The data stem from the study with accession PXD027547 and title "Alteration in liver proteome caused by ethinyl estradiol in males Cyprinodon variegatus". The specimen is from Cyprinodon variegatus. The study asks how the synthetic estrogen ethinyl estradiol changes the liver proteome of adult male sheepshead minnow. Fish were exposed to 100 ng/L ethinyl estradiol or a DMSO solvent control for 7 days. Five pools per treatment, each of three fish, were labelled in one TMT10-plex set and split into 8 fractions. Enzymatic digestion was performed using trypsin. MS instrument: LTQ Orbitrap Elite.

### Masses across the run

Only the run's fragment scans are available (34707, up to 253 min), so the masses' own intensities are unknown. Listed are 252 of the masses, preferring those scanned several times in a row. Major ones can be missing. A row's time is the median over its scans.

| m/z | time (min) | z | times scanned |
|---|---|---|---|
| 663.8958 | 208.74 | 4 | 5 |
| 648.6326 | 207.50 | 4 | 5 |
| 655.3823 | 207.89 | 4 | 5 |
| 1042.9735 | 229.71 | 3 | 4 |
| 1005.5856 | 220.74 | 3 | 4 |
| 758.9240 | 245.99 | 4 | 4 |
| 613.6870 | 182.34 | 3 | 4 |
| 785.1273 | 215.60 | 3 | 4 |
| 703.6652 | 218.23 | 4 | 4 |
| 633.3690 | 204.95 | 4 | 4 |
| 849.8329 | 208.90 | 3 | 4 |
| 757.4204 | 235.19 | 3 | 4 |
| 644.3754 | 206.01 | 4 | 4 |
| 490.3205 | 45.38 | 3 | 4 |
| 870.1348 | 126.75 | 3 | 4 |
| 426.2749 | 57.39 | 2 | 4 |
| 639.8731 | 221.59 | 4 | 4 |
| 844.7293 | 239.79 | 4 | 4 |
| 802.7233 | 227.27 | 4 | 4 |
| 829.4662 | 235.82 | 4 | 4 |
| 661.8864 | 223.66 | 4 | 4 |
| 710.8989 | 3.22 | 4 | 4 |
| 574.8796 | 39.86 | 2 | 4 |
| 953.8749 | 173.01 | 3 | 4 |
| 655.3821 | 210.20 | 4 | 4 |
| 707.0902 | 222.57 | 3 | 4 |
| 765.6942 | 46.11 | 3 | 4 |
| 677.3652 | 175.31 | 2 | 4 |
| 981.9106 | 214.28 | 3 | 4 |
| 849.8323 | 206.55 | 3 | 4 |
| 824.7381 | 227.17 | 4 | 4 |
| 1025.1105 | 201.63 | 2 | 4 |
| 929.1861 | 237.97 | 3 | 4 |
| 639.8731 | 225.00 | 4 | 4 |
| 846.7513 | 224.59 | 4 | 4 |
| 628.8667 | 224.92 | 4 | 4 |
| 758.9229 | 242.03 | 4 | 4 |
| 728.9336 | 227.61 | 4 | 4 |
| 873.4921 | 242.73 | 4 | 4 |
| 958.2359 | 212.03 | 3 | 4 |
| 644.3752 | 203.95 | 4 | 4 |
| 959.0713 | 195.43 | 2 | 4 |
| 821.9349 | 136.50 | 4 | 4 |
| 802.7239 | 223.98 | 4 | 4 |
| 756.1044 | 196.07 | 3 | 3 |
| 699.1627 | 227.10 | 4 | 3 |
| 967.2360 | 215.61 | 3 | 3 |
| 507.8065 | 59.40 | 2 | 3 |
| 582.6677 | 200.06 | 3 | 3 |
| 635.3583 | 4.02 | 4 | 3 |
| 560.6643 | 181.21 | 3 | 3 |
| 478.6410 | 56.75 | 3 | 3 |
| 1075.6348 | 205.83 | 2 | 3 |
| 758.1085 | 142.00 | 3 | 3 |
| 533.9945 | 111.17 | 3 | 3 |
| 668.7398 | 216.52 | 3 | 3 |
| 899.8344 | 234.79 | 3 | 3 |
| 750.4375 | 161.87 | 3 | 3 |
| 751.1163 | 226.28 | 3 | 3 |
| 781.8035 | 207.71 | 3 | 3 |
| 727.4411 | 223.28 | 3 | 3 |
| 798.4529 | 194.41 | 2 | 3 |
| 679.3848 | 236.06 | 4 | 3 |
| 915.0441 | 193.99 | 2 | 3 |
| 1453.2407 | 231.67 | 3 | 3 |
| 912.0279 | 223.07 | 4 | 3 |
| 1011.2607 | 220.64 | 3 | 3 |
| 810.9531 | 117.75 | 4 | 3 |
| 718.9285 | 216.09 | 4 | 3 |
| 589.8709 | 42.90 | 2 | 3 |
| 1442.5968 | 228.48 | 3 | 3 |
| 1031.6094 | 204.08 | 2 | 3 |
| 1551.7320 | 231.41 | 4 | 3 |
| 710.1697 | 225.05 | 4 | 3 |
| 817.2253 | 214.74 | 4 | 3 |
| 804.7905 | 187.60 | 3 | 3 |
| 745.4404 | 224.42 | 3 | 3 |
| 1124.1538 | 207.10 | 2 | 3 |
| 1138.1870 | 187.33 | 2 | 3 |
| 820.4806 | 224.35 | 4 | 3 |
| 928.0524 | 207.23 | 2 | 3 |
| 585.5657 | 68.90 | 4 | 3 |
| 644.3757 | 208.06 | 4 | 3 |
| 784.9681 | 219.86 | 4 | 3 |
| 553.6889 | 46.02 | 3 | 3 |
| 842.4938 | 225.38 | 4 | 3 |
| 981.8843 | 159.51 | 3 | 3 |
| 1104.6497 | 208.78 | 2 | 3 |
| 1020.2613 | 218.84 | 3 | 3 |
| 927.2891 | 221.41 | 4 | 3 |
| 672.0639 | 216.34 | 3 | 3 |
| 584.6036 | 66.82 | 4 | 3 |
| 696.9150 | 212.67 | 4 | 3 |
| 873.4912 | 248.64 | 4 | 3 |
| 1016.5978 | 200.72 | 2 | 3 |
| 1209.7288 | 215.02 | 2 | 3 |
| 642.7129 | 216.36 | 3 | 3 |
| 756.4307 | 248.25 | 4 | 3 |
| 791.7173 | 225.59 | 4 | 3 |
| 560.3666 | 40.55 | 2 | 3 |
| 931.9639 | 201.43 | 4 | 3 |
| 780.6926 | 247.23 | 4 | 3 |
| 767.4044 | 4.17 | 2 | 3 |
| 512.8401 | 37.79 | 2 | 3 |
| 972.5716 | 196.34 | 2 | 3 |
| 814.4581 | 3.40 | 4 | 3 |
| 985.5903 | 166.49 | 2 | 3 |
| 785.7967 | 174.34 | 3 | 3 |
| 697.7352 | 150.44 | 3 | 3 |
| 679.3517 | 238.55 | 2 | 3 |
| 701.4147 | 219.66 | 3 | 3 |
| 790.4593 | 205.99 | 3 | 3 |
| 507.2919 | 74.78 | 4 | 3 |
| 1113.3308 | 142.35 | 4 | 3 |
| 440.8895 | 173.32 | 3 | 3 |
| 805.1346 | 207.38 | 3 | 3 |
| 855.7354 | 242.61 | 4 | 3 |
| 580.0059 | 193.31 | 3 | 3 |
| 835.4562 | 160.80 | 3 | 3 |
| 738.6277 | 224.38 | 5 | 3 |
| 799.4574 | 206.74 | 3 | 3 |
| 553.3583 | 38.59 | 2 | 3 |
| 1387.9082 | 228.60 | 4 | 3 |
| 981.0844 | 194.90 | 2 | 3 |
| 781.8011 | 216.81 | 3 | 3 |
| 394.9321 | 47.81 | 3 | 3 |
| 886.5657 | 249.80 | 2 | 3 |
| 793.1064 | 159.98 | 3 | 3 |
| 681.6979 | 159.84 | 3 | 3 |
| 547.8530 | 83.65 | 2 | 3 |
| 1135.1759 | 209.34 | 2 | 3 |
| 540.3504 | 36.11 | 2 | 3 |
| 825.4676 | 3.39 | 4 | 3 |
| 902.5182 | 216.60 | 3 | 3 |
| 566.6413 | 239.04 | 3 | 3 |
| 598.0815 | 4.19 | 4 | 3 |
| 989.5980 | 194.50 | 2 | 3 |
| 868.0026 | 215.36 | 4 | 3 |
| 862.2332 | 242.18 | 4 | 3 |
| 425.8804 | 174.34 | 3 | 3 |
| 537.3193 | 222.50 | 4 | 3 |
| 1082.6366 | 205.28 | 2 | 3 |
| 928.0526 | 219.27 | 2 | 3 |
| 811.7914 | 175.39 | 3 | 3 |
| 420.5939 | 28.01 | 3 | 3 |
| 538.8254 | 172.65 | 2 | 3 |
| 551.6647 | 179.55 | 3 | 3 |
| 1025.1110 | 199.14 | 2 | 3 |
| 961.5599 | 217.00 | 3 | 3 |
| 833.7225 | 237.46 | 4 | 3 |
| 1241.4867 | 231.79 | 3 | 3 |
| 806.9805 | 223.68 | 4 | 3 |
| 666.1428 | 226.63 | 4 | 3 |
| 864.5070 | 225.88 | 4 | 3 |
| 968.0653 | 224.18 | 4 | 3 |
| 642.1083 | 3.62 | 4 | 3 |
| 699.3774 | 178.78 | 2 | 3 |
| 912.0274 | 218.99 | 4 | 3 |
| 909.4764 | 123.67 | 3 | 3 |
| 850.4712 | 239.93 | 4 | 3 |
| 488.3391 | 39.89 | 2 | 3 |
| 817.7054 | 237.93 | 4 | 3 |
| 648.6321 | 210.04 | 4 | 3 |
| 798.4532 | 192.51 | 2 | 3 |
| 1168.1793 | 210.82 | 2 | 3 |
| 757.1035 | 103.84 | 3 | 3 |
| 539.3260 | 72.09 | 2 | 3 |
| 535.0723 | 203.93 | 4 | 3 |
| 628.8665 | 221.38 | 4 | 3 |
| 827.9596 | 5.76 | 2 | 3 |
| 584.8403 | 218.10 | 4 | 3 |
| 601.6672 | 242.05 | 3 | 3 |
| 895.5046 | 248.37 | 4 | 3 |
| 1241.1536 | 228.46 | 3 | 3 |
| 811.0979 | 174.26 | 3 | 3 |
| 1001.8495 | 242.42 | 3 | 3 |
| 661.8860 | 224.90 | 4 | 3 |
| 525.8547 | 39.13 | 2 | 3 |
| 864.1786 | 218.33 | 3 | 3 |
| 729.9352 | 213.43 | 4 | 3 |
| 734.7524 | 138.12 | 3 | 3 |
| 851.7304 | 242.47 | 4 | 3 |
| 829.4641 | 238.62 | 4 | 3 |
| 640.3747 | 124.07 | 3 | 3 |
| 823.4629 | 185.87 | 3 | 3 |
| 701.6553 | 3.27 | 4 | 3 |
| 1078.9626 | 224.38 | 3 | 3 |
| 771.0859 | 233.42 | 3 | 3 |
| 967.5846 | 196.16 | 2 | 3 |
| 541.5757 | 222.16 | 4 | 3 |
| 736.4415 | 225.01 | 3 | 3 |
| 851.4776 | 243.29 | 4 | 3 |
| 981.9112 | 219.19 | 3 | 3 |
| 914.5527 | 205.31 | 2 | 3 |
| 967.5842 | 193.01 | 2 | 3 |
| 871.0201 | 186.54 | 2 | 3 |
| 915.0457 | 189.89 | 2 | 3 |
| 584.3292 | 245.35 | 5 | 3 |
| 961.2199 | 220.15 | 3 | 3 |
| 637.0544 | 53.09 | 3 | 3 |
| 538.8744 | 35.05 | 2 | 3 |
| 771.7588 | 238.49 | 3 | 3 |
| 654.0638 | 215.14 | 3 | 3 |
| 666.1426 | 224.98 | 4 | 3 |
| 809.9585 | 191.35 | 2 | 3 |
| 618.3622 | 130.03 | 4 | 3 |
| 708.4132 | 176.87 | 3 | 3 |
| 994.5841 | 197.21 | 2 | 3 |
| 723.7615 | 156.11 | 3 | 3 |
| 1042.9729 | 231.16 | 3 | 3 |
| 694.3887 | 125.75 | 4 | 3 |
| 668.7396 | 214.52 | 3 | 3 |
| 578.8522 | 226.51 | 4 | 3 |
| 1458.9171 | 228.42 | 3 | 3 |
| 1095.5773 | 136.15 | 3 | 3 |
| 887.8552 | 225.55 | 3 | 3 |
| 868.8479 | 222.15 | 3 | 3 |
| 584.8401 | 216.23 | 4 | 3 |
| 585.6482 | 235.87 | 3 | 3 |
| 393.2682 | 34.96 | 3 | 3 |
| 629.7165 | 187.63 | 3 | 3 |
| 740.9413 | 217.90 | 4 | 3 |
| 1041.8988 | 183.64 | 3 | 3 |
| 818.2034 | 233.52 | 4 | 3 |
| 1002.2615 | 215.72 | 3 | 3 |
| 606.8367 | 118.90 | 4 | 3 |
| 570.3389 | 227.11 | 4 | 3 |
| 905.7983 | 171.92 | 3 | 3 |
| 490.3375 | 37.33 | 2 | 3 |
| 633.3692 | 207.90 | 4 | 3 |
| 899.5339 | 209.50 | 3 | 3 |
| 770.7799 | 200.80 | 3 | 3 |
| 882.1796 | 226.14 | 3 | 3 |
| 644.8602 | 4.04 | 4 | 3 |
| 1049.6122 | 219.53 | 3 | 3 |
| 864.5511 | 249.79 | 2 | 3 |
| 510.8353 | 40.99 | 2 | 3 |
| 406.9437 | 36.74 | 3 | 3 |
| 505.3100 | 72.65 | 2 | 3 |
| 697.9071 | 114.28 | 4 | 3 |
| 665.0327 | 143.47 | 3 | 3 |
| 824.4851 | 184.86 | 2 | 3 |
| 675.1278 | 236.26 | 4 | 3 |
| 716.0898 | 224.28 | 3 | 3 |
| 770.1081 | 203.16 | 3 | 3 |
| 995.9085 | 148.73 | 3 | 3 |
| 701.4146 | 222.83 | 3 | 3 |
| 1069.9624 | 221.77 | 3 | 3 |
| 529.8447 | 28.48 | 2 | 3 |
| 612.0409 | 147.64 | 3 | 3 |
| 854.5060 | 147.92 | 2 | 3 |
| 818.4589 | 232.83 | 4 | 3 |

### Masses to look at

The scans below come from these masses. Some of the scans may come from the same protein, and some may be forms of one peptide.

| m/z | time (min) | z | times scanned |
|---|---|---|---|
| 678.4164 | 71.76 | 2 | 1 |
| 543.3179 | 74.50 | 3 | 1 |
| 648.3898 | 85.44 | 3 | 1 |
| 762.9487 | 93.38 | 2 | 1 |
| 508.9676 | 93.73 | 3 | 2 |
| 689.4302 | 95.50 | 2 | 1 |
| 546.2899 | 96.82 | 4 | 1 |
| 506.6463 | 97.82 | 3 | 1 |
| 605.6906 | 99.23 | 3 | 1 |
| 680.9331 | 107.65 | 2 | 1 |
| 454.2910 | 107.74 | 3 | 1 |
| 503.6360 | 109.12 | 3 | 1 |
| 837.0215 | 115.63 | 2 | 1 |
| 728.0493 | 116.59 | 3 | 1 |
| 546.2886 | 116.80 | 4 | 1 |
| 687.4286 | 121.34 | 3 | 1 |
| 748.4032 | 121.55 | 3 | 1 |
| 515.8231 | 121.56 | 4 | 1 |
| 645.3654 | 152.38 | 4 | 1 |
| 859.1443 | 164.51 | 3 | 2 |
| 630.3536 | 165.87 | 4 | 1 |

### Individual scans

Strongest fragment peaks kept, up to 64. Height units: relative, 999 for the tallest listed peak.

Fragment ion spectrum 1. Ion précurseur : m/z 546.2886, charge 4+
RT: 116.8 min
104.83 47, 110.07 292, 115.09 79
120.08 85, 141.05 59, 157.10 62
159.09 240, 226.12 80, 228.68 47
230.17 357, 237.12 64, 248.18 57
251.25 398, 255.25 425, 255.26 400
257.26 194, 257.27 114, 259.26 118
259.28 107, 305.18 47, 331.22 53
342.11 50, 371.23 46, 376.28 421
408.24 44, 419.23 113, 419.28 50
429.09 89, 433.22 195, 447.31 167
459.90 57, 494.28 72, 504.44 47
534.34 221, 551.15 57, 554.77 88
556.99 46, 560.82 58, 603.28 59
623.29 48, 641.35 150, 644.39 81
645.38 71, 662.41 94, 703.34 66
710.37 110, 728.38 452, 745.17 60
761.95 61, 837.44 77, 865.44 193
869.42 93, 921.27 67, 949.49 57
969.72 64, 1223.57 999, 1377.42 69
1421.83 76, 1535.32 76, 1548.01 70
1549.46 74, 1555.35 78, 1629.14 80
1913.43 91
Annotation: 110.07 [H immonium]; 120.08 [F immonium]; 159.09 [W immonium]; 226.12 [internal PQ]; 230.17 [tag ion]; 331.22 [b(1)]; 371.23 [y(5)-H2O^2+]; 376.28 [y(1)]; 433.22 [b(5)^2+]; 447.31 [y(2)]; 494.28 [b(2)]; 534.34 [y(3)]; 554.77 [b(7)^2+]; 603.28 [b(8)-H2O^2+]; 641.35 [b(3)]; 644.39 [y(4)-H2O]; 645.38 [y(4)-NH3]; 662.41 [y(4)]; 703.34 [b(10)-H2O^2+]; 710.37 [b(4)-H2O]; 728.38 [b(4)]; 837.44 [a(5)]; 865.44 [b(5)]; 1223.57 [b(8)]
First choice: [TMT6plex]-TYFSHWGDLSPQSAK[TMT6plex]
Confidence: 99%
Alternative assignments: none in contention

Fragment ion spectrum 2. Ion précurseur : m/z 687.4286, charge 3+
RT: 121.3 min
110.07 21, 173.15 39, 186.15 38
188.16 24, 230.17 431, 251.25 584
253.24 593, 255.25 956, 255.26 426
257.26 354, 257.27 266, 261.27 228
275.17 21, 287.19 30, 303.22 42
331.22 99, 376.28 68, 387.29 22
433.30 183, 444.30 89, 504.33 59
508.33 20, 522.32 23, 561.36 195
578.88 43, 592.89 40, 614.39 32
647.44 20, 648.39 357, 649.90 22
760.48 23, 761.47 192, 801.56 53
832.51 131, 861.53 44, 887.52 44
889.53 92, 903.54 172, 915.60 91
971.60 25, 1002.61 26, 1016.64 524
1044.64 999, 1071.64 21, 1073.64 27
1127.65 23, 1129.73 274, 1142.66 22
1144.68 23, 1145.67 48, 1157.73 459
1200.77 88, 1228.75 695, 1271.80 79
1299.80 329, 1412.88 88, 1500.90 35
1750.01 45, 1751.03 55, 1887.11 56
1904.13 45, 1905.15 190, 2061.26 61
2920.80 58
Annotation: 230.17 [tag ion]; 303.22 [a(1)]; 331.22 [b(1)]; 376.28 [y(1)]; 433.30 [y(2)]; 444.30 [b(2)]; 504.33 [y(3)]; 561.36 [y(4)]; 648.39 [y(5)]; 761.47 [y(6)]; 801.56 [b(3)]; 832.51 [y(7)]; 903.54 [y(8)]; 915.60 [b(4)]; 1016.64 [a(5)]; 1044.64 [b(5)]; 1127.65 [y(10)-H2O]; 1129.73 [a(6)]; 1145.67 [y(10)]; 1157.73 [b(6)]; 1200.77 [a(7)]; 1228.75 [b(7)]; 1271.80 [a(8)]; 1299.80 [b(8)]; 1412.88 [b(9)]
First choice: [TMT6plex]-TIK[TMT6plex]NEIAALSGAGK[TMT6plex]
Confidence: 99%
Alternative assignments: none in contention

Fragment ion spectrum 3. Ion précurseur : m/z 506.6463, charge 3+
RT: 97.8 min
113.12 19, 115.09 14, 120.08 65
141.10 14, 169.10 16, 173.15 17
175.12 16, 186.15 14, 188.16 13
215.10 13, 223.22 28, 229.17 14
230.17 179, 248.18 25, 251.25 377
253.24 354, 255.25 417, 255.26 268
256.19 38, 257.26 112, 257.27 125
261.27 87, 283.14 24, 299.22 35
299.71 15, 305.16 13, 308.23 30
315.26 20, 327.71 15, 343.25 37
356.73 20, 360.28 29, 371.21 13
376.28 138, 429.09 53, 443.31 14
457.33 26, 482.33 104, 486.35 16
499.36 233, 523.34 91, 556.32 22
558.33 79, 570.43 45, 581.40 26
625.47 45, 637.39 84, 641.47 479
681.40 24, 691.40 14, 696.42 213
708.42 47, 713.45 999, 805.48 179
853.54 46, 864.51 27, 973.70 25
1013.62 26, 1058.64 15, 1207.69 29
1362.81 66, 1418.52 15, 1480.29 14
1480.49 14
Annotation: 120.08 [F immonium]; 141.10 [internal PA-CO]; 169.10 [internal PA]; 215.10 [internal VD]; 230.17 [tag ion]; 283.14 [internal PAN]; 299.71 [b(3)^2+]; 315.26 [a(1)]; 343.25 [b(1)]; 371.21 [internal RVD]; 376.28 [y(1)]; 482.33 [b(2)-NH3]; 499.36 [b(2)]; 523.34 [y(2)]; 570.43 [a(3)]; 581.40 [b(3)-NH3]; 637.39 [y(3)]; 691.40 [y(4)-NH3]; 696.42 [b(4)-NH3]; 708.42 [y(4)]; 713.45 [b(4)]; 805.48 [y(5)]; 864.51 [b(6)-NH3]
First choice: [TMT6plex]-LRVDPANFK[TMT6plex]
Confidence: 99%
Alternative assignments: none in contention

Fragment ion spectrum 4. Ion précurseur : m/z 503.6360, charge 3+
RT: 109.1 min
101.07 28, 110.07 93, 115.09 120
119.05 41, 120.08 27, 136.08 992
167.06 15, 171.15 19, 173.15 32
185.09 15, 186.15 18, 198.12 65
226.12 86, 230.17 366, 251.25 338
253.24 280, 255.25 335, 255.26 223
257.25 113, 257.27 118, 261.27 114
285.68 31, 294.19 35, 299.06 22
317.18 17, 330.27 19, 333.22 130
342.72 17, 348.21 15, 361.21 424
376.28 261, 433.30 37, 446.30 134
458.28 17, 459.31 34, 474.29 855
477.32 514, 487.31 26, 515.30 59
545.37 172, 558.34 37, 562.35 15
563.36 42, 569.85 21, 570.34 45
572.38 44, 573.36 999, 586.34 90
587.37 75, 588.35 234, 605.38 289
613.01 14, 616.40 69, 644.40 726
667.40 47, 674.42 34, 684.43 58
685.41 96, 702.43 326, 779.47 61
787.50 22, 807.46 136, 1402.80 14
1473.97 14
Annotation: 101.07 [Q immonium]; 136.08 [Y immonium]; 198.12 [internal PQ-CO]; 226.12 [internal PQ]; 230.17 [tag ion]; 294.19 [y(3)-H2O^2+]; 333.22 [a(1)]; 342.72 [y(4)-H2O^2+]; 361.21 [b(1)]; 376.28 [y(1)]; 446.30 [a(2)]; 459.31 [y(2)-H2O]; 474.29 [b(2)]; 477.32 [y(2)]; 545.37 [a(3)]; 573.36 [b(3)]; 587.37 [y(3)-H2O]; 588.35 [y(3)-NH3]; 605.38 [y(3)]; 616.40 [a(4)]; 644.40 [b(4)]; 684.43 [y(4)-H2O]; 685.41 [y(4)-NH3]; 702.43 [y(4)]; 779.47 [a(5)]; 807.46 [b(5)]
First choice: [TMT6plex]-MLVAYPQTK[TMT6plex]
Confidence: 99%
Alternative assignments: none in contention
Probable second peptide in the scan: [TMT6plex]-DIGAHLAILTTR (3+), giving 458.28 [b(2)]; 515.30 [b(3)]; 586.34 [b(4)]; 674.42 [y(6)]; 787.50 [y(7)]

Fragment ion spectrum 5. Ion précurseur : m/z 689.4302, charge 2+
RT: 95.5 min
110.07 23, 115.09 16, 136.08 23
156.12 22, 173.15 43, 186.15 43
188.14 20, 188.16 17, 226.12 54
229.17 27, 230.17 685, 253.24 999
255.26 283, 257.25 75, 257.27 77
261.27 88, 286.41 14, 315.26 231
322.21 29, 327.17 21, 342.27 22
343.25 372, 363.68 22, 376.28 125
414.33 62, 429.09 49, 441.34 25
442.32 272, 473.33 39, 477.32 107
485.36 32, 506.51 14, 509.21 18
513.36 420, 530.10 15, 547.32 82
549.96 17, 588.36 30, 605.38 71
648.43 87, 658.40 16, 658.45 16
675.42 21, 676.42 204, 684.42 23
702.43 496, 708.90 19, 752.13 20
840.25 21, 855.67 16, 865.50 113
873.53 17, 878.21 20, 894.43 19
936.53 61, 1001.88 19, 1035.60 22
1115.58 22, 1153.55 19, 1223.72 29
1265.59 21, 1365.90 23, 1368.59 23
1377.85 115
Against scan 4, the neutral mass is about 131.04 Da lighter. Shared peaks include scan 4's y(1), y(2), y(3) and y(4). Shifted by that mass: that scan's b(2) to 343.25 (b(1) here), b(3) to 442.32 (b(2) here), b(4) to 513.36 (b(3) here), b(5) to 676.42 (b(4) here).
Annotation: 136.08 [Y immonium]; 226.12 [internal PQ]; 230.17 [tag ion]; 315.26 [a(1)]; 327.17 [internal PQT]; 343.25 [b(1)]; 376.28 [y(1)]; 414.33 [a(2)]; 442.32 [b(2)]; 477.32 [y(2)]; 485.36 [a(3)]; 513.36 [b(3)]; 588.36 [y(3)-NH3]; 605.38 [y(3)]; 648.43 [a(4)]; 676.42 [b(4)]; 684.42 [y(4)-H2O]; 702.43 [y(4)]; 865.50 [y(5)]; 936.53 [y(6)]; 1035.60 [y(7)]; 1377.85 [precursor]
First choice: [TMT6plex]-LVAYPQTK[TMT6plex]
Confidence: 99%
Alternative assignments: none in contention

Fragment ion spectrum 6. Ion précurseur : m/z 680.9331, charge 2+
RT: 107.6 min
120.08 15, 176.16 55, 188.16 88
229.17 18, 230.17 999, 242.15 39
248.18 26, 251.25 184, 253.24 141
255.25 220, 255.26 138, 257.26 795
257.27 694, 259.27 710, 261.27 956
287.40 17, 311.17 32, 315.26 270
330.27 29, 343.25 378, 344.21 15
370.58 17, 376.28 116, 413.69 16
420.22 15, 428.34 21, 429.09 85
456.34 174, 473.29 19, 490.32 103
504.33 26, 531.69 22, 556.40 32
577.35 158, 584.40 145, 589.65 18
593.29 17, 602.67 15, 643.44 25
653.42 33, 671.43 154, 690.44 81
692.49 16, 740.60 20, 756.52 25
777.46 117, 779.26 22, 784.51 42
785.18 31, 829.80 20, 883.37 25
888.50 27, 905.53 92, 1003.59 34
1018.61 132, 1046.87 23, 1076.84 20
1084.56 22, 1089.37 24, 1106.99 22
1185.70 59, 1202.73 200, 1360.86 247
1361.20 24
Annotation: 230.17 [tag ion]; 315.26 [a(1)]; 343.25 [b(1)]; 376.28 [y(1)]; 428.34 [a(2)]; 456.34 [b(2)]; 556.40 [a(3)]; 577.35 [y(3)]; 584.40 [b(3)]; 643.44 [a(4)]; 653.42 [b(4)-H2O]; 671.43 [b(4)]; 690.44 [y(4)]; 756.52 [a(5)]; 777.46 [y(5)]; 784.51 [b(5)]; 888.50 [y(6)-NH3]; 905.53 [y(6)]; 1018.61 [y(7)]; 1360.86 [precursor]
First choice: [TMT6plex]-LIQSLNSK[TMT6plex]
Confidence: 80%
Alternative assignments: [TMT6plex]-LIQSLSNK[TMT6plex] [15%]
The peaks leave doubt about the order of one residue pair.

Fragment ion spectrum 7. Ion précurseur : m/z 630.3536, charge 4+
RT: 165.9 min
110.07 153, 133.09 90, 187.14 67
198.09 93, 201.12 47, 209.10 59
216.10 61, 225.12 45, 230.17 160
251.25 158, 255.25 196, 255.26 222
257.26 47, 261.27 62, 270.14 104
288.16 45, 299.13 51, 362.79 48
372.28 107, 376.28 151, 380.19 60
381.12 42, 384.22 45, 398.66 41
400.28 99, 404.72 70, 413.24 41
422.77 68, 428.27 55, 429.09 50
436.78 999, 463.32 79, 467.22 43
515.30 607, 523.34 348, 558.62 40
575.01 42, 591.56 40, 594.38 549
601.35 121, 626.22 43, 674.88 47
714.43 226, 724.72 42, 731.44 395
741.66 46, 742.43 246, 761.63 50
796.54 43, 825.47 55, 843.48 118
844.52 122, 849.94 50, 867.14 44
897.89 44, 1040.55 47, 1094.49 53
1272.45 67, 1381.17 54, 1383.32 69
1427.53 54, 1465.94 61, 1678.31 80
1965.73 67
Annotation: 110.07 [H immonium]; 198.09 [internal TN-H2O]; 201.12 [internal LS]; 209.10 [internal HA]; 216.10 [internal TN]; 230.17 [tag ion]; 270.14 [internal LSS-H2O]; 288.16 [internal LSS]; 372.28 [a(2)]; 376.28 [y(1)]; 380.19 [internal ELH]; 400.28 [b(2)]; 422.77 [y(5)^2+]; 467.22 [internal SELH]; 515.30 [b(3)]; 523.34 [y(2)]; 594.38 [y(3)]; 714.43 [a(5)]; 731.44 [y(4)]; 742.43 [b(5)]; 825.47 [b(6)-H2O]; 843.48 [b(6)]; 844.52 [y(5)]; 1040.55 [b(8)-H2O]
First choice: [TMT6plex]-GIDNLTNTLSSLSELHAFK[TMT6plex]
Confidence: 99%
Alternative assignments: none in contention

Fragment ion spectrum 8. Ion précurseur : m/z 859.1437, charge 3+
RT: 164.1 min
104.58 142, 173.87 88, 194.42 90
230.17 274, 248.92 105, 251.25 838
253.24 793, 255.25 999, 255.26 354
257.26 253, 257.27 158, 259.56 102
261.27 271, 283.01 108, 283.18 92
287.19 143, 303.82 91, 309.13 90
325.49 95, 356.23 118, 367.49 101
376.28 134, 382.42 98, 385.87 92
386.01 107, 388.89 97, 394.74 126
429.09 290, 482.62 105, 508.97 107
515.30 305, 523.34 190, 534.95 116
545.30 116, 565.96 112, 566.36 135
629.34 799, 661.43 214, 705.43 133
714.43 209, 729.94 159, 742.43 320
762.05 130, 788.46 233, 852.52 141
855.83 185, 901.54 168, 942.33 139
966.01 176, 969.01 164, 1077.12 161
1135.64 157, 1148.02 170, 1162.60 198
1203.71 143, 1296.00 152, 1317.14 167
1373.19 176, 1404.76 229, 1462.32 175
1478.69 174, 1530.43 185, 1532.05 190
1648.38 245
Relative to scan 7, this peptide measures about 57.02 Da heavier. The peaks in common include scan 7's b(3), b(5), y(1) and y(2). Shifted by that mass: scan 7's y(4) to 788.46, y(5) to 901.54.
Annotation: 230.17 [tag ion]; 287.19 [b(1)]; 376.28 [y(1)]; 394.74 [y(4)^2+]; 515.30 [b(3)]; 523.34 [y(2)]; 629.34 [b(4)]; 714.43 [a(5)]; 742.43 [b(5)]; 788.46 [y(4)]; 901.54 [y(5)]; 1404.76 [y(10)]
First choice: [TMT6plex]-GIDNLTNTLSSLSELH[Carbamidomethyl]AFK[TMT6plex]
Confidence: 75%
Alternative assignments: something else [25%]

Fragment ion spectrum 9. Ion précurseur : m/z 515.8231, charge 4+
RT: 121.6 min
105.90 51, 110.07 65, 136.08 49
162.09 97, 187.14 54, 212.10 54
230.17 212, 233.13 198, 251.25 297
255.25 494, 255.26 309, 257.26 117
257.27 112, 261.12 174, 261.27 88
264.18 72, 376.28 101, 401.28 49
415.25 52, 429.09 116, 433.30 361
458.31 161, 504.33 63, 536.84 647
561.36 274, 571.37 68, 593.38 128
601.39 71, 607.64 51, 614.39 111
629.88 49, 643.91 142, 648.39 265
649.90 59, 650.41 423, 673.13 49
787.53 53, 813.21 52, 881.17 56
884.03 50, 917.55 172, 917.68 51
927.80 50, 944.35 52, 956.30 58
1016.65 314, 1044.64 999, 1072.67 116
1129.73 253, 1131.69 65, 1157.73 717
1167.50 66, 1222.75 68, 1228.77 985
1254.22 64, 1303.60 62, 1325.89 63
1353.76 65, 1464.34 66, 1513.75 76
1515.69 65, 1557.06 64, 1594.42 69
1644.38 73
Same neutral mass as scan 2, in a different charge state and at about the same time. Shared peaks include that scan's b(5), b(6), b(7), y(1), y(2), y(3), y(4) and y(5).
Annotation: 230.17 [tag ion]; 376.28 [y(1)]; 401.28 [b(3)^2+]; 433.30 [y(2)]; 458.31 [b(4)^2+]; 504.33 [y(3)]; 561.36 [y(4)]; 648.39 [y(5)]; 650.41 [b(8)^2+]; 1016.65 [a(5)]; 1044.64 [b(5)]; 1129.73 [a(6)]; 1157.73 [b(6)]; 1228.77 [b(7)]
First choice: [TMT6plex]-TIK[TMT6plex]NEIAALSGAGK[TMT6plex]
Confidence: 99%
Alternative assignments: none in contention

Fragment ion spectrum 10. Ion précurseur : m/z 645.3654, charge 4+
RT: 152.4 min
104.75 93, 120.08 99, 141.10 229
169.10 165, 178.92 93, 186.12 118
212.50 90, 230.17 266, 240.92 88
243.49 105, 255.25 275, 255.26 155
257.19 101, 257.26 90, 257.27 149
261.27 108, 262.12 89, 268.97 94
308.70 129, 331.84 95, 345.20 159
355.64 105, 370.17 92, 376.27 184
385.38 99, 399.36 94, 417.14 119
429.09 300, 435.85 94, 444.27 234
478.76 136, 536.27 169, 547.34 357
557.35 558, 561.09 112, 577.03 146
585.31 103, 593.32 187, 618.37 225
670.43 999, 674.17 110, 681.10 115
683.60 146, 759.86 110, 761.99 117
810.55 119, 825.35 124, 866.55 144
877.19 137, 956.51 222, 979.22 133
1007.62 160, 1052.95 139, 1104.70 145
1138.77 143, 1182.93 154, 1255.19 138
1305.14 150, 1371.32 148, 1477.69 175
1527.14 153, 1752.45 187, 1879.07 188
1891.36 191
Annotation: nothing assigned
First choice: no reliable match

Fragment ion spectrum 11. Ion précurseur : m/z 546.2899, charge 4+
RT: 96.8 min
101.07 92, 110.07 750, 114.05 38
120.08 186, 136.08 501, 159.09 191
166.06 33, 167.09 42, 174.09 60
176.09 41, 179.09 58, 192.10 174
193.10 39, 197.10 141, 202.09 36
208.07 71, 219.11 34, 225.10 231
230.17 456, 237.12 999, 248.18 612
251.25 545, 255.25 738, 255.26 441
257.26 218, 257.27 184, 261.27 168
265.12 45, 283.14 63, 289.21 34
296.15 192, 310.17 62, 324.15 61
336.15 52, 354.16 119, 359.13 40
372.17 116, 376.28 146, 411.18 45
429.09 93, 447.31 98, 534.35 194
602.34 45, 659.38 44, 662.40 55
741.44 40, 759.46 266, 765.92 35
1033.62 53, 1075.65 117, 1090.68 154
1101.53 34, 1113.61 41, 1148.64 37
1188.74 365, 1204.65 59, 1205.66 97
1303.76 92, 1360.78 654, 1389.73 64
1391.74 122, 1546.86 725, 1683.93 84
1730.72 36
The same precursor as scan 1, but 20 min earlier. Shared peaks include that scan's y(1), y(2), y(3) and y(4).
Annotation: 101.07 [Q immonium]; 110.07 [H immonium]; 120.08 [F immonium]; 136.08 [Y immonium]; 159.09 [W immonium]; 230.17 [tag ion]; 354.16 [internal FSH-H2O]; 359.13 [internal WGD]; 372.17 [internal FSH]; 376.28 [y(1)]; 411.18 [internal SHW]; 447.31 [y(2)]; 534.35 [y(3)]; 662.40 [y(4)]; 759.46 [y(5)]; 1113.61 [y(9)-H2O]
First choice: [TMT6plex]-TYFSHWGDLSPQSAK[TMT6plex]
Confidence: 90%
Alternative assignments: none in contention

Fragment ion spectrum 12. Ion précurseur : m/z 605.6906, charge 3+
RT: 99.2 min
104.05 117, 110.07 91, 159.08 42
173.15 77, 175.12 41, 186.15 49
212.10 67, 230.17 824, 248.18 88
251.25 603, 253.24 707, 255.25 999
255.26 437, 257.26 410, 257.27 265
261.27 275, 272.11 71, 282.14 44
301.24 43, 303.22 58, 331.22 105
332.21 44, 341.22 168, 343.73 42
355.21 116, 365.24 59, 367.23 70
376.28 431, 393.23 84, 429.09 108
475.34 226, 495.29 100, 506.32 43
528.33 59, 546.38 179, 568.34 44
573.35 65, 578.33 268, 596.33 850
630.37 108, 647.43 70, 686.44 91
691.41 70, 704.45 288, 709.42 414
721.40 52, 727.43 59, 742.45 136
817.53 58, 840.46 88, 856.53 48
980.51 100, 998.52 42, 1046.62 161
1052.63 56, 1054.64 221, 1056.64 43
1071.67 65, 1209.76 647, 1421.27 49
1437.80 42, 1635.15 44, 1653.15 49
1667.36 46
Annotation: 104.05 [M immonium]; 110.07 [H immonium]; 230.17 [tag ion]; 343.73 [y(5)-H2O^2+]; 355.21 [b(5)^2+]; 367.23 [b(1)]; 376.28 [y(1)]; 475.34 [y(2)]; 495.29 [b(3)]; 546.38 [y(3)]; 568.34 [a(4)]; 578.33 [b(4)-H2O]; 596.33 [b(4)]; 647.43 [y(4)]; 686.44 [y(5)-H2O]; 691.41 [b(5)-H2O]; 704.45 [y(5)]; 709.42 [b(5)]; 817.53 [y(6)]; 840.46 [b(6)]; 980.51 [b(8)-H2O]; 998.52 [b(8)]
First choice: [TMT6plex]-HGATIMASLGTAVK[TMT6plex]
Confidence: 99%
Alternative assignments: none in contention

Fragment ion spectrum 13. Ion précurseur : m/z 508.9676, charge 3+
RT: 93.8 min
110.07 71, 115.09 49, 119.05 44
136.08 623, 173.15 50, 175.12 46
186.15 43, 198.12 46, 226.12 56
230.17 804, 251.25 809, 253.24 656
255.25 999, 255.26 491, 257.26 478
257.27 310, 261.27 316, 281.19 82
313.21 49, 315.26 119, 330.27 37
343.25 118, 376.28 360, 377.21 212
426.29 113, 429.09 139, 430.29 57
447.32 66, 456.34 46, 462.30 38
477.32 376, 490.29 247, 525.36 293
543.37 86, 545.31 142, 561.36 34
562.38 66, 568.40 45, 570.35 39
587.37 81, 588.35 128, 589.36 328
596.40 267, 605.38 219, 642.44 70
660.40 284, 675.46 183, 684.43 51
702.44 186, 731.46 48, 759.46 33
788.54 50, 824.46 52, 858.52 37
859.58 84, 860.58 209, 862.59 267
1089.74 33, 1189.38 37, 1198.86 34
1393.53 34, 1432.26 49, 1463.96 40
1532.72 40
Relative to scan 4, this peptide measures about 15.99 Da heavier. Shared peaks include scan 4's y(1), y(2), y(3) and y(4). Shifted by that mass: that scan's b(1) to 377.21, b(2) to 490.29, b(3) to 589.36, b(4) to 660.40.
Annotation: 136.08 [Y immonium]; 230.17 [tag ion]; 376.28 [y(1)]; 377.21 [b(1)]; 426.29 [b(2)-CH4SO]; 462.30 [a(2)]; 477.32 [y(2)]; 490.29 [b(2)]; 525.36 [b(3)-CH4SO]; 561.36 [a(3)]; 587.37 [y(3)-H2O]; 588.35 [y(3)-NH3]; 589.36 [b(3)]; 596.40 [b(4)-CH4SO]; 605.38 [y(3)]; 660.40 [b(4)]; 684.43 [y(4)-H2O]; 702.44 [y(4)]; 759.46 [b(5)-CH4SO]
First choice: [TMT6plex]-M[Oxidation]LVAYPQTK[TMT6plex]
Confidence: 99%
Alternative assignments: none in contention

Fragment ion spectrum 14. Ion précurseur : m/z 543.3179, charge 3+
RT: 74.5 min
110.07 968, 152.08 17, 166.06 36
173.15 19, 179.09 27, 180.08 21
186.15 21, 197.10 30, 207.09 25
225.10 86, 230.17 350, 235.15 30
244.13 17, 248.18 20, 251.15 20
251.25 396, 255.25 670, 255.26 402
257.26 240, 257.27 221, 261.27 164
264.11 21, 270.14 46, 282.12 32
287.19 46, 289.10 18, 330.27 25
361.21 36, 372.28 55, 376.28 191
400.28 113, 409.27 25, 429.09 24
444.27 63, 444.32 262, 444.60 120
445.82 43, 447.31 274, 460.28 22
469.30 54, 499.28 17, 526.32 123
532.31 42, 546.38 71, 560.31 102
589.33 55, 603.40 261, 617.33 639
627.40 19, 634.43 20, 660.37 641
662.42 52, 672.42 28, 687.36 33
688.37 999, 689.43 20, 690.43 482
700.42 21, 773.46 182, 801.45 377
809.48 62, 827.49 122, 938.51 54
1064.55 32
Annotation: 110.07 [H immonium]; 197.10 [internal HS-CO]; 207.09 [internal HS-H2O]; 225.10 [internal HS]; 230.17 [tag ion]; 244.13 [internal SGV]; 251.15 [internal IH]; 264.11 [internal HSG-H2O]; 282.12 [internal HSG]; 287.19 [b(1)]; 289.10 [internal C[Carbamidomethyl]GA]; 372.28 [a(2)]; 376.28 [y(1)]; 400.28 [b(2)]; 447.31 [y(2)]; 532.31 [a(3)]; 546.38 [y(3)]; 560.31 [b(3)]; 589.33 [a(4)]; 603.40 [y(4)]; 617.33 [b(4)]; 660.37 [a(5)]; 672.42 [y(5)-H2O]; 688.37 [b(5)]; 690.43 [y(5)]; 773.46 [a(6)]; 801.45 [b(6)]; 809.48 [y(6)-H2O]; 827.49 [y(6)]; 938.51 [b(7)]; 1064.55 [b(9)-H2O]
First choice: [TMT6plex]-GLC[Carbamidomethyl]GAIHSGVAK[TMT6plex]
Confidence: 99%
Alternative assignments: none in contention

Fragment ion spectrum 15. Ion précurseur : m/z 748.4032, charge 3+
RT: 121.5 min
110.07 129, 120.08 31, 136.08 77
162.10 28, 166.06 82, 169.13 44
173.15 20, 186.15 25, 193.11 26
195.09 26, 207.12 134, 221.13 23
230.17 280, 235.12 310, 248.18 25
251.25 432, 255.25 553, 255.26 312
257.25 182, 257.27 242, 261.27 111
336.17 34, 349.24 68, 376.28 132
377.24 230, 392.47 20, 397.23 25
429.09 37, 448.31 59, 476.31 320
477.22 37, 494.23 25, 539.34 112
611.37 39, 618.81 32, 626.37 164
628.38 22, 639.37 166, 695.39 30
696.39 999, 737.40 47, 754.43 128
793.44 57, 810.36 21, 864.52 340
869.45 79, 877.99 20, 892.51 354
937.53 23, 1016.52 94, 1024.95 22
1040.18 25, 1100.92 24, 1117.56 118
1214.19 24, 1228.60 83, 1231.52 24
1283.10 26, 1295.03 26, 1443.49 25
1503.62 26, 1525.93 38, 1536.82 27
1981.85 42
Annotation: 110.07 [H immonium]; 120.08 [F immonium]; 136.08 [Y immonium]; 207.12 [internal PH-CO]; 230.17 [tag ion]; 235.12 [internal PH]; 336.17 [internal PHT]; 349.24 [a(1)]; 376.28 [y(1)]; 377.24 [b(1)]; 448.31 [a(2)]; 476.31 [b(2)]; 539.34 [y(2)]; 611.37 [a(3)]; 618.81 [y(8)-H2O^2+]; 626.37 [y(3)]; 639.37 [b(3)]; 696.39 [b(4)]; 737.40 [y(4)-NH3]; 754.43 [y(4)]; 793.44 [b(5)]; 864.52 [a(6)]; 869.45 [y(5)]; 892.51 [b(6)]; 1016.52 [y(6)]; 1117.56 [y(7)]
First choice: [TMT6plex]-FVYGPVPHTFDQSYK[TMT6plex]
Confidence: 99%
Alternative assignments: none in contention

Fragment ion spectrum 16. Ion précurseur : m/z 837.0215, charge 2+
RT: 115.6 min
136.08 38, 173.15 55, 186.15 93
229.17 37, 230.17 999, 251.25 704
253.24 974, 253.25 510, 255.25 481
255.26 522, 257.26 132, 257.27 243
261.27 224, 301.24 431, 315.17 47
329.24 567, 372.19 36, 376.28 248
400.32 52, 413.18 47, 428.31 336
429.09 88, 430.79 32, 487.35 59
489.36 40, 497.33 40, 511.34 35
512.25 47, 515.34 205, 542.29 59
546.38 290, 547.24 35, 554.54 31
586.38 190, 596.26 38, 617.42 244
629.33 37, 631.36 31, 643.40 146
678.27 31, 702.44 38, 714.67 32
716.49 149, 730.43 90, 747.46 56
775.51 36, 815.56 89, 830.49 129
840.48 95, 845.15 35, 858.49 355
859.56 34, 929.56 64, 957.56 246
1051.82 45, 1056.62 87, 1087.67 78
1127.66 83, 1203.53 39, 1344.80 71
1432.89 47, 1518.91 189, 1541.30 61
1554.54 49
Annotation: 230.17 [tag ion]; 301.24 [a(1)]; 315.17 [internal SQV]; 329.24 [b(1)]; 372.19 [internal GSQV]; 376.28 [y(1)]; 400.32 [a(2)]; 428.31 [b(2)]; 487.35 [a(3)]; 489.36 [y(2)]; 497.33 [b(3)-H2O]; 515.34 [b(3)]; 546.38 [y(3)]; 586.38 [b(4)]; 617.42 [y(4)]; 643.40 [b(5)]; 702.44 [a(6)]; 716.49 [y(5)]; 730.43 [b(6)]; 815.56 [y(6)]; 830.49 [a(7)]; 840.48 [b(7)-H2O]; 858.49 [b(7)]; 929.56 [a(8)]; 957.56 [b(8)]; 1056.62 [b(9)]; 1087.67 [y(9)]; 1127.66 [b(10)]; 1344.80 [y(12)]
First choice: [TMT6plex]-VVSAGSQVVAGLK[TMT6plex]
Confidence: 99%
Alternative assignments: none in contention

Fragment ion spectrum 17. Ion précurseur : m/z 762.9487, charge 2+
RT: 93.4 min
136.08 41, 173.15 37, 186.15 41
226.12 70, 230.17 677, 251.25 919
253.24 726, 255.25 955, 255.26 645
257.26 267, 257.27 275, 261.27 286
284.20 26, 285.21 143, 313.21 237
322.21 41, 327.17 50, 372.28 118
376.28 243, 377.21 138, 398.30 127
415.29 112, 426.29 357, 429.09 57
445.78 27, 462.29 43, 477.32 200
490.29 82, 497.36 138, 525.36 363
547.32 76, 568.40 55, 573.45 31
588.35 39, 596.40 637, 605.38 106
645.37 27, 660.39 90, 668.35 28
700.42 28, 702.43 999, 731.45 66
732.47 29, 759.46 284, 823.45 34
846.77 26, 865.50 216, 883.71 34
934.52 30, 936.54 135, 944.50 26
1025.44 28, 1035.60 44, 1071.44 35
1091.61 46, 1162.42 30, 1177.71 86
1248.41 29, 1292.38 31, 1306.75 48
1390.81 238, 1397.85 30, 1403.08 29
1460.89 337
Same neutral mass as scan 13, in a different charge state and at about the same time. Recurring here: scan 13's b(1), b(2), b(4), y(1), y(2), y(3) and y(4).
Annotation: 136.08 [Y immonium]; 230.17 [tag ion]; 284.20 [internal LVA]; 327.17 [internal PQT]; 376.28 [y(1)]; 377.21 [b(1)]; 426.29 [b(2)-CH4SO]; 462.29 [a(2)]; 477.32 [y(2)]; 490.29 [b(2)]; 525.36 [b(3)-CH4SO]; 588.35 [y(3)-NH3]; 596.40 [b(4)-CH4SO]; 605.38 [y(3)]; 660.39 [b(4)]; 702.43 [y(4)]; 759.46 [b(5)-CH4SO]; 823.45 [b(5)]; 865.50 [y(5)]; 936.54 [y(6)]; 1035.60 [y(7)]
First choice: [TMT6plex]-M[Oxidation]LVAYPQTK[TMT6plex]
Confidence: 99%
Alternative assignments: none in contention

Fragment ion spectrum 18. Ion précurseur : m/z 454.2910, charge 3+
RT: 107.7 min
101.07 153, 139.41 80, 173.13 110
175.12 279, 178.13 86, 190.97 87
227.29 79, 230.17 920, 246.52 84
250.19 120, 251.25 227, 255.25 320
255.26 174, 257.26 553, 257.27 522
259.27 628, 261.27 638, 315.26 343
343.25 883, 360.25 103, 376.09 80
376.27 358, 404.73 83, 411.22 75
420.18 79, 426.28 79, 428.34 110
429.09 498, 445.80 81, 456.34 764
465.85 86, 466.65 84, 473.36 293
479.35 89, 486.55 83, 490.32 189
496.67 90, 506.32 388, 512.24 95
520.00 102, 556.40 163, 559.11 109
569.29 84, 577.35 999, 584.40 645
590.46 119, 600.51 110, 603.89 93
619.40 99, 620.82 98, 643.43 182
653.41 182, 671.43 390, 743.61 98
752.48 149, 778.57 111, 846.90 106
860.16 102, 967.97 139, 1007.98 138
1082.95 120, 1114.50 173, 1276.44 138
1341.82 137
Annotation: 101.07 [Q immonium]; 230.17 [tag ion]; 315.26 [a(1)]; 343.25 [b(1)]; 376.27 [y(1)]; 428.34 [a(2)]; 456.34 [b(2)]; 556.40 [a(3)]; 577.35 [y(3)]; 584.40 [b(3)]; 643.43 [a(4)]; 653.41 [b(4)-H2O]; 671.43 [b(4)]
First choice: [TMT6plex]-LIQSLNSK[TMT6plex]
Confidence: 95%
Alternative assignments: none in contention

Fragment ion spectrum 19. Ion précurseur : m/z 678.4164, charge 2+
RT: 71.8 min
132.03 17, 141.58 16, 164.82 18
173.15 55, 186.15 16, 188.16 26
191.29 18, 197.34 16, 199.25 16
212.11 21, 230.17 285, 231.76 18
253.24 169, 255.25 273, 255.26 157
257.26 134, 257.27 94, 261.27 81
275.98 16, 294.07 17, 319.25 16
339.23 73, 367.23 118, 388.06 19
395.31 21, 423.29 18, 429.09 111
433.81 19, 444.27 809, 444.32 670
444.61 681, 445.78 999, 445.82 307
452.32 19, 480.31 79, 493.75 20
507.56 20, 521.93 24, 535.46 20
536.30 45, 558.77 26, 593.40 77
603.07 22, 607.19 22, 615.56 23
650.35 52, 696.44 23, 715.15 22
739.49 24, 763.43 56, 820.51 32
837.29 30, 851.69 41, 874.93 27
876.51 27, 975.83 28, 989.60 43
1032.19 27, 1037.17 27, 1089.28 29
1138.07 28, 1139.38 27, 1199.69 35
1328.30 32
Annotation: 230.17 [tag ion]; 339.23 [a(1)]; 367.23 [b(1)]; 452.32 [a(2)]; 480.31 [b(2)]; 536.30 [y(2)]; 593.40 [b(3)]; 650.35 [y(3)]; 763.43 [y(4)]; 820.51 [b(5)]; 876.51 [y(5)]; 989.60 [y(6)]
First choice: [TMT6plex]-HILLNC[Carbamidomethyl]K[TMT6plex]
Confidence: 70%
Alternative assignments: something else [30%]

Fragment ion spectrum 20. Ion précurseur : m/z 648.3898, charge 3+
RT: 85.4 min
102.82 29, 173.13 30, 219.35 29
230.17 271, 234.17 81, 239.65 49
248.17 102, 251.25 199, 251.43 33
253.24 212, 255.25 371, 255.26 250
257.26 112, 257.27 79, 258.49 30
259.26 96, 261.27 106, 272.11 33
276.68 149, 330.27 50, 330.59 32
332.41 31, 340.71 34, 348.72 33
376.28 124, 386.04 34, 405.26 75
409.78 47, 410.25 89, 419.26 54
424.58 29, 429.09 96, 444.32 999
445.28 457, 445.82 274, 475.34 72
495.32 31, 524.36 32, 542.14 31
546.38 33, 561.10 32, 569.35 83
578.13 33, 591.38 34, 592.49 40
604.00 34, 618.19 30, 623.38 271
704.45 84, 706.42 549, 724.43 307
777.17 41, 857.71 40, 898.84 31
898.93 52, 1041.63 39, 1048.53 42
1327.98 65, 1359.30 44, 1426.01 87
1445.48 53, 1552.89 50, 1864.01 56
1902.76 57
Relative to scan 12, this peptide measures about 128.10 Da heavier. Shared peaks include scan 12's y(1), y(2), y(3) and y(5). Moved by the same mass, divided by the ion's charge: that scan's b(1) to 495.32 (b(2) here), b(3) to 623.38 (b(4) here), b(4) to 724.43 (b(5) here), b(5)^2+ to 419.26 (b(6)^2+ here).
Annotation: 230.17 [tag ion]; 239.65 [b(2)-NH3^2+]; 248.17 [b(2)^2+]; 276.68 [b(3)^2+]; 330.27 [a(1)]; 376.28 [y(1)]; 410.25 [b(6)-H2O^2+]; 419.26 [b(6)^2+]; 475.34 [y(2)]; 495.32 [b(2)]; 546.38 [y(3)]; 623.38 [b(4)]; 704.45 [y(5)]; 706.42 [b(5)-H2O]; 724.43 [b(5)]
First choice: [TMT6plex]-KHGATIMASLGTAVK[TMT6plex]
Confidence: 50%
Alternative assignments: K[TMT6plex]HGATIMASLGTAVK[TMT6plex] [45%]
Same sequence; the site is what is uncertain.

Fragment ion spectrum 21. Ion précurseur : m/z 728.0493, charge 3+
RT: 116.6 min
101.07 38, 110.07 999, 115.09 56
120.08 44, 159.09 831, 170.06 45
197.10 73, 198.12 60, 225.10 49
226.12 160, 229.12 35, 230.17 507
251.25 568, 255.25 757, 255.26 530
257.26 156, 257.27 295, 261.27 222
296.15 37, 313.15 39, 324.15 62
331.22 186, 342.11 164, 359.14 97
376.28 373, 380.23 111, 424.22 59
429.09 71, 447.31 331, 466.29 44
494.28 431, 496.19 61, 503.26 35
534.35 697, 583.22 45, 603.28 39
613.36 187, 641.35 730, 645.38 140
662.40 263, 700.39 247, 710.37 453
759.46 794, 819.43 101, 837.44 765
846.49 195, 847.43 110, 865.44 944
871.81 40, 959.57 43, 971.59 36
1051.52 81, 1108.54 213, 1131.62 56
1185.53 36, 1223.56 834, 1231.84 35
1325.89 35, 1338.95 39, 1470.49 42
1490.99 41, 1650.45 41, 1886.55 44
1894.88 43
Same neutral mass as scan 1, in a different charge state and at about the same time. The peaks in common include that scan's b(2), b(3), b(5), b(8), y(1), y(2), y(3) and y(4).
Annotation: 101.07 [Q immonium]; 110.07 [H immonium]; 120.08 [F immonium]; 159.09 [W immonium]; 197.10 [internal SH-CO]; 198.12 [internal PQ-CO]; 225.10 [internal SH]; 226.12 [internal PQ]; 229.12 [internal DL]; 230.17 [tag ion]; 296.15 [internal HW-CO]; 313.15 [internal SPQ]; 324.15 [internal HW]; 331.22 [b(1)]; 359.14 [internal WGD]; 376.28 [y(1)]; 380.23 [y(5)^2+]; 424.22 [b(5)-H2O^2+]; 447.31 [y(2)]; 466.29 [a(2)]; 494.28 [b(2)]; 496.19 [internal HWGD]; 534.35 [y(3)]; 603.28 [b(8)-H2O^2+]; 613.36 [a(3)]; 641.35 [b(3)]; 645.38 [y(4)-NH3]; 662.40 [y(4)]; 710.37 [b(4)-H2O]; 759.46 [y(5)]; 837.44 [a(5)]; 846.49 [y(6)]; 847.43 [b(5)-H2O]; 865.44 [b(5)]; 959.57 [y(7)]; 1051.52 [b(6)]; 1108.54 [b(7)]; 1131.62 [y(9)]; 1223.56 [b(8)]
First choice: [TMT6plex]-TYFSHWGDLSPQSAK[TMT6plex]
Confidence: 99%
Alternative assignments: none in contention

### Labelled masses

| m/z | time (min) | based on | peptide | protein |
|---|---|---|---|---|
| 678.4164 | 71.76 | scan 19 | [TMT6plex]-HILLNC[Carbamidomethyl]K[TMT6plex] (uncertain) | ATP synthase subunit gamma (A0A3Q2DDK9), if the peptide is right |
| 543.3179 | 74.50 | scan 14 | [TMT6plex]-GLC[Carbamidomethyl]GAIHSGVAK[TMT6plex] | ATP synthase subunit gamma (A0A3Q2DDK9) |
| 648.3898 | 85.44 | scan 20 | [TMT6plex]-KHGATIMASLGTAVK[TMT6plex] (site uncertain) | Hemoglobin subunit alpha-B-like (A0A3Q2FW46) (or a close relative) |
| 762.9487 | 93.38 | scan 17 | [TMT6plex]-M[Oxidation]LVAYPQTK[TMT6plex] | Hemoglobin subunit alpha-B-like (A0A3Q2FW46) (or a close relative) |
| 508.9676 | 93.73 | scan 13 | [TMT6plex]-M[Oxidation]LVAYPQTK[TMT6plex] | Hemoglobin subunit alpha-B-like (A0A3Q2FW46) (or a close relative) |
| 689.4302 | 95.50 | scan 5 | [TMT6plex]-LVAYPQTK[TMT6plex] | Hemoglobin subunit alpha-B-like (A0A3Q2FW46) (or a close relative) |
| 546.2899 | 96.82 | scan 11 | [TMT6plex]-TYFSHWGDLSPQSAK[TMT6plex] | Hemoglobin subunit alpha-B-like (A0A3Q2FW46) (or a close relative) |
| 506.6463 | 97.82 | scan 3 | [TMT6plex]-LRVDPANFK[TMT6plex] | Hemoglobin subunit alpha-B-like (A0A3Q2FW46) (or a close relative) |
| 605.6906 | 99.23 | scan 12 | [TMT6plex]-HGATIMASLGTAVK[TMT6plex] | Hemoglobin subunit alpha-B-like (A0A3Q2FW46) (or a close relative) |
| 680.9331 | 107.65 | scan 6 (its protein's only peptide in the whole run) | [TMT6plex]-LIQSLNSK[TMT6plex] (uncertain) | Sphingomyelin synthase 2b (A0A3Q2DMR8), if the peptide is right (rests on one peptide) |
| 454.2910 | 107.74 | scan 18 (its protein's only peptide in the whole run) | [TMT6plex]-LIQSLNSK[TMT6plex] | Sphingomyelin synthase 2b (A0A3Q2DMR8) (rests on one peptide) |
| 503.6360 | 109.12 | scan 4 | [TMT6plex]-MLVAYPQTK[TMT6plex] | Hemoglobin subunit alpha-B-like (A0A3Q2FW46) (or a close relative) |
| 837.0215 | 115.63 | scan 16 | [TMT6plex]-VVSAGSQVVAGLK[TMT6plex] | Cystatin-like (A0A3Q2DQA3) |
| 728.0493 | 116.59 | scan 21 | [TMT6plex]-TYFSHWGDLSPQSAK[TMT6plex] | Hemoglobin subunit alpha-B-like (A0A3Q2FW46) (or a close relative) |
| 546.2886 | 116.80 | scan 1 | [TMT6plex]-TYFSHWGDLSPQSAK[TMT6plex] | Hemoglobin subunit alpha-B-like (A0A3Q2FW46) (or a close relative) |
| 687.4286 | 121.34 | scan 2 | [TMT6plex]-TIK[TMT6plex]NEIAALSGAGK[TMT6plex] | ATP synthase subunit gamma (A0A3Q2DDK9) |
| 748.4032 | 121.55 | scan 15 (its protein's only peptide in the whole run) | [TMT6plex]-FVYGPVPHTFDQSYK[TMT6plex] | Cytochrome c oxidase subunit 4 (A0A3Q2EFQ3) (rests on one peptide) |
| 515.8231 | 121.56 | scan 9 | [TMT6plex]-TIK[TMT6plex]NEIAALSGAGK[TMT6plex] | ATP synthase subunit gamma (A0A3Q2DDK9) |
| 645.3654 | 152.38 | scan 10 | no label | - |
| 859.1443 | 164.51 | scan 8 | [TMT6plex]-GIDNLTNTLSSLSELH[Carbamidomethyl]AFK[TMT6plex] (uncertain) | Hemoglobin subunit alpha-B-like (A0A3Q2FW46) (or a close relative), if the peptide is right |
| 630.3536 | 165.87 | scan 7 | [TMT6plex]-GIDNLTNTLSSLSELHAFK[TMT6plex] | Hemoglobin subunit alpha-B-like (A0A3Q2FW46) (or a close relative) |

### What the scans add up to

- Scans 1, 3, 4, 5, 7, 11, 12, 13, 17, 20 and 21: 7 peptides of Hemoglobin subunit alpha-B-like (A0A3Q2FW46). These scans cover residues 33-56 and 59-101 of its 143 residues. Scan 8 may belong here too.
- Scans 2, 9 and 14: 2 peptides of ATP synthase subunit gamma (A0A3Q2DDK9). These scans cover residues 110-135 of its 307 residues. Scan 19 may belong here too.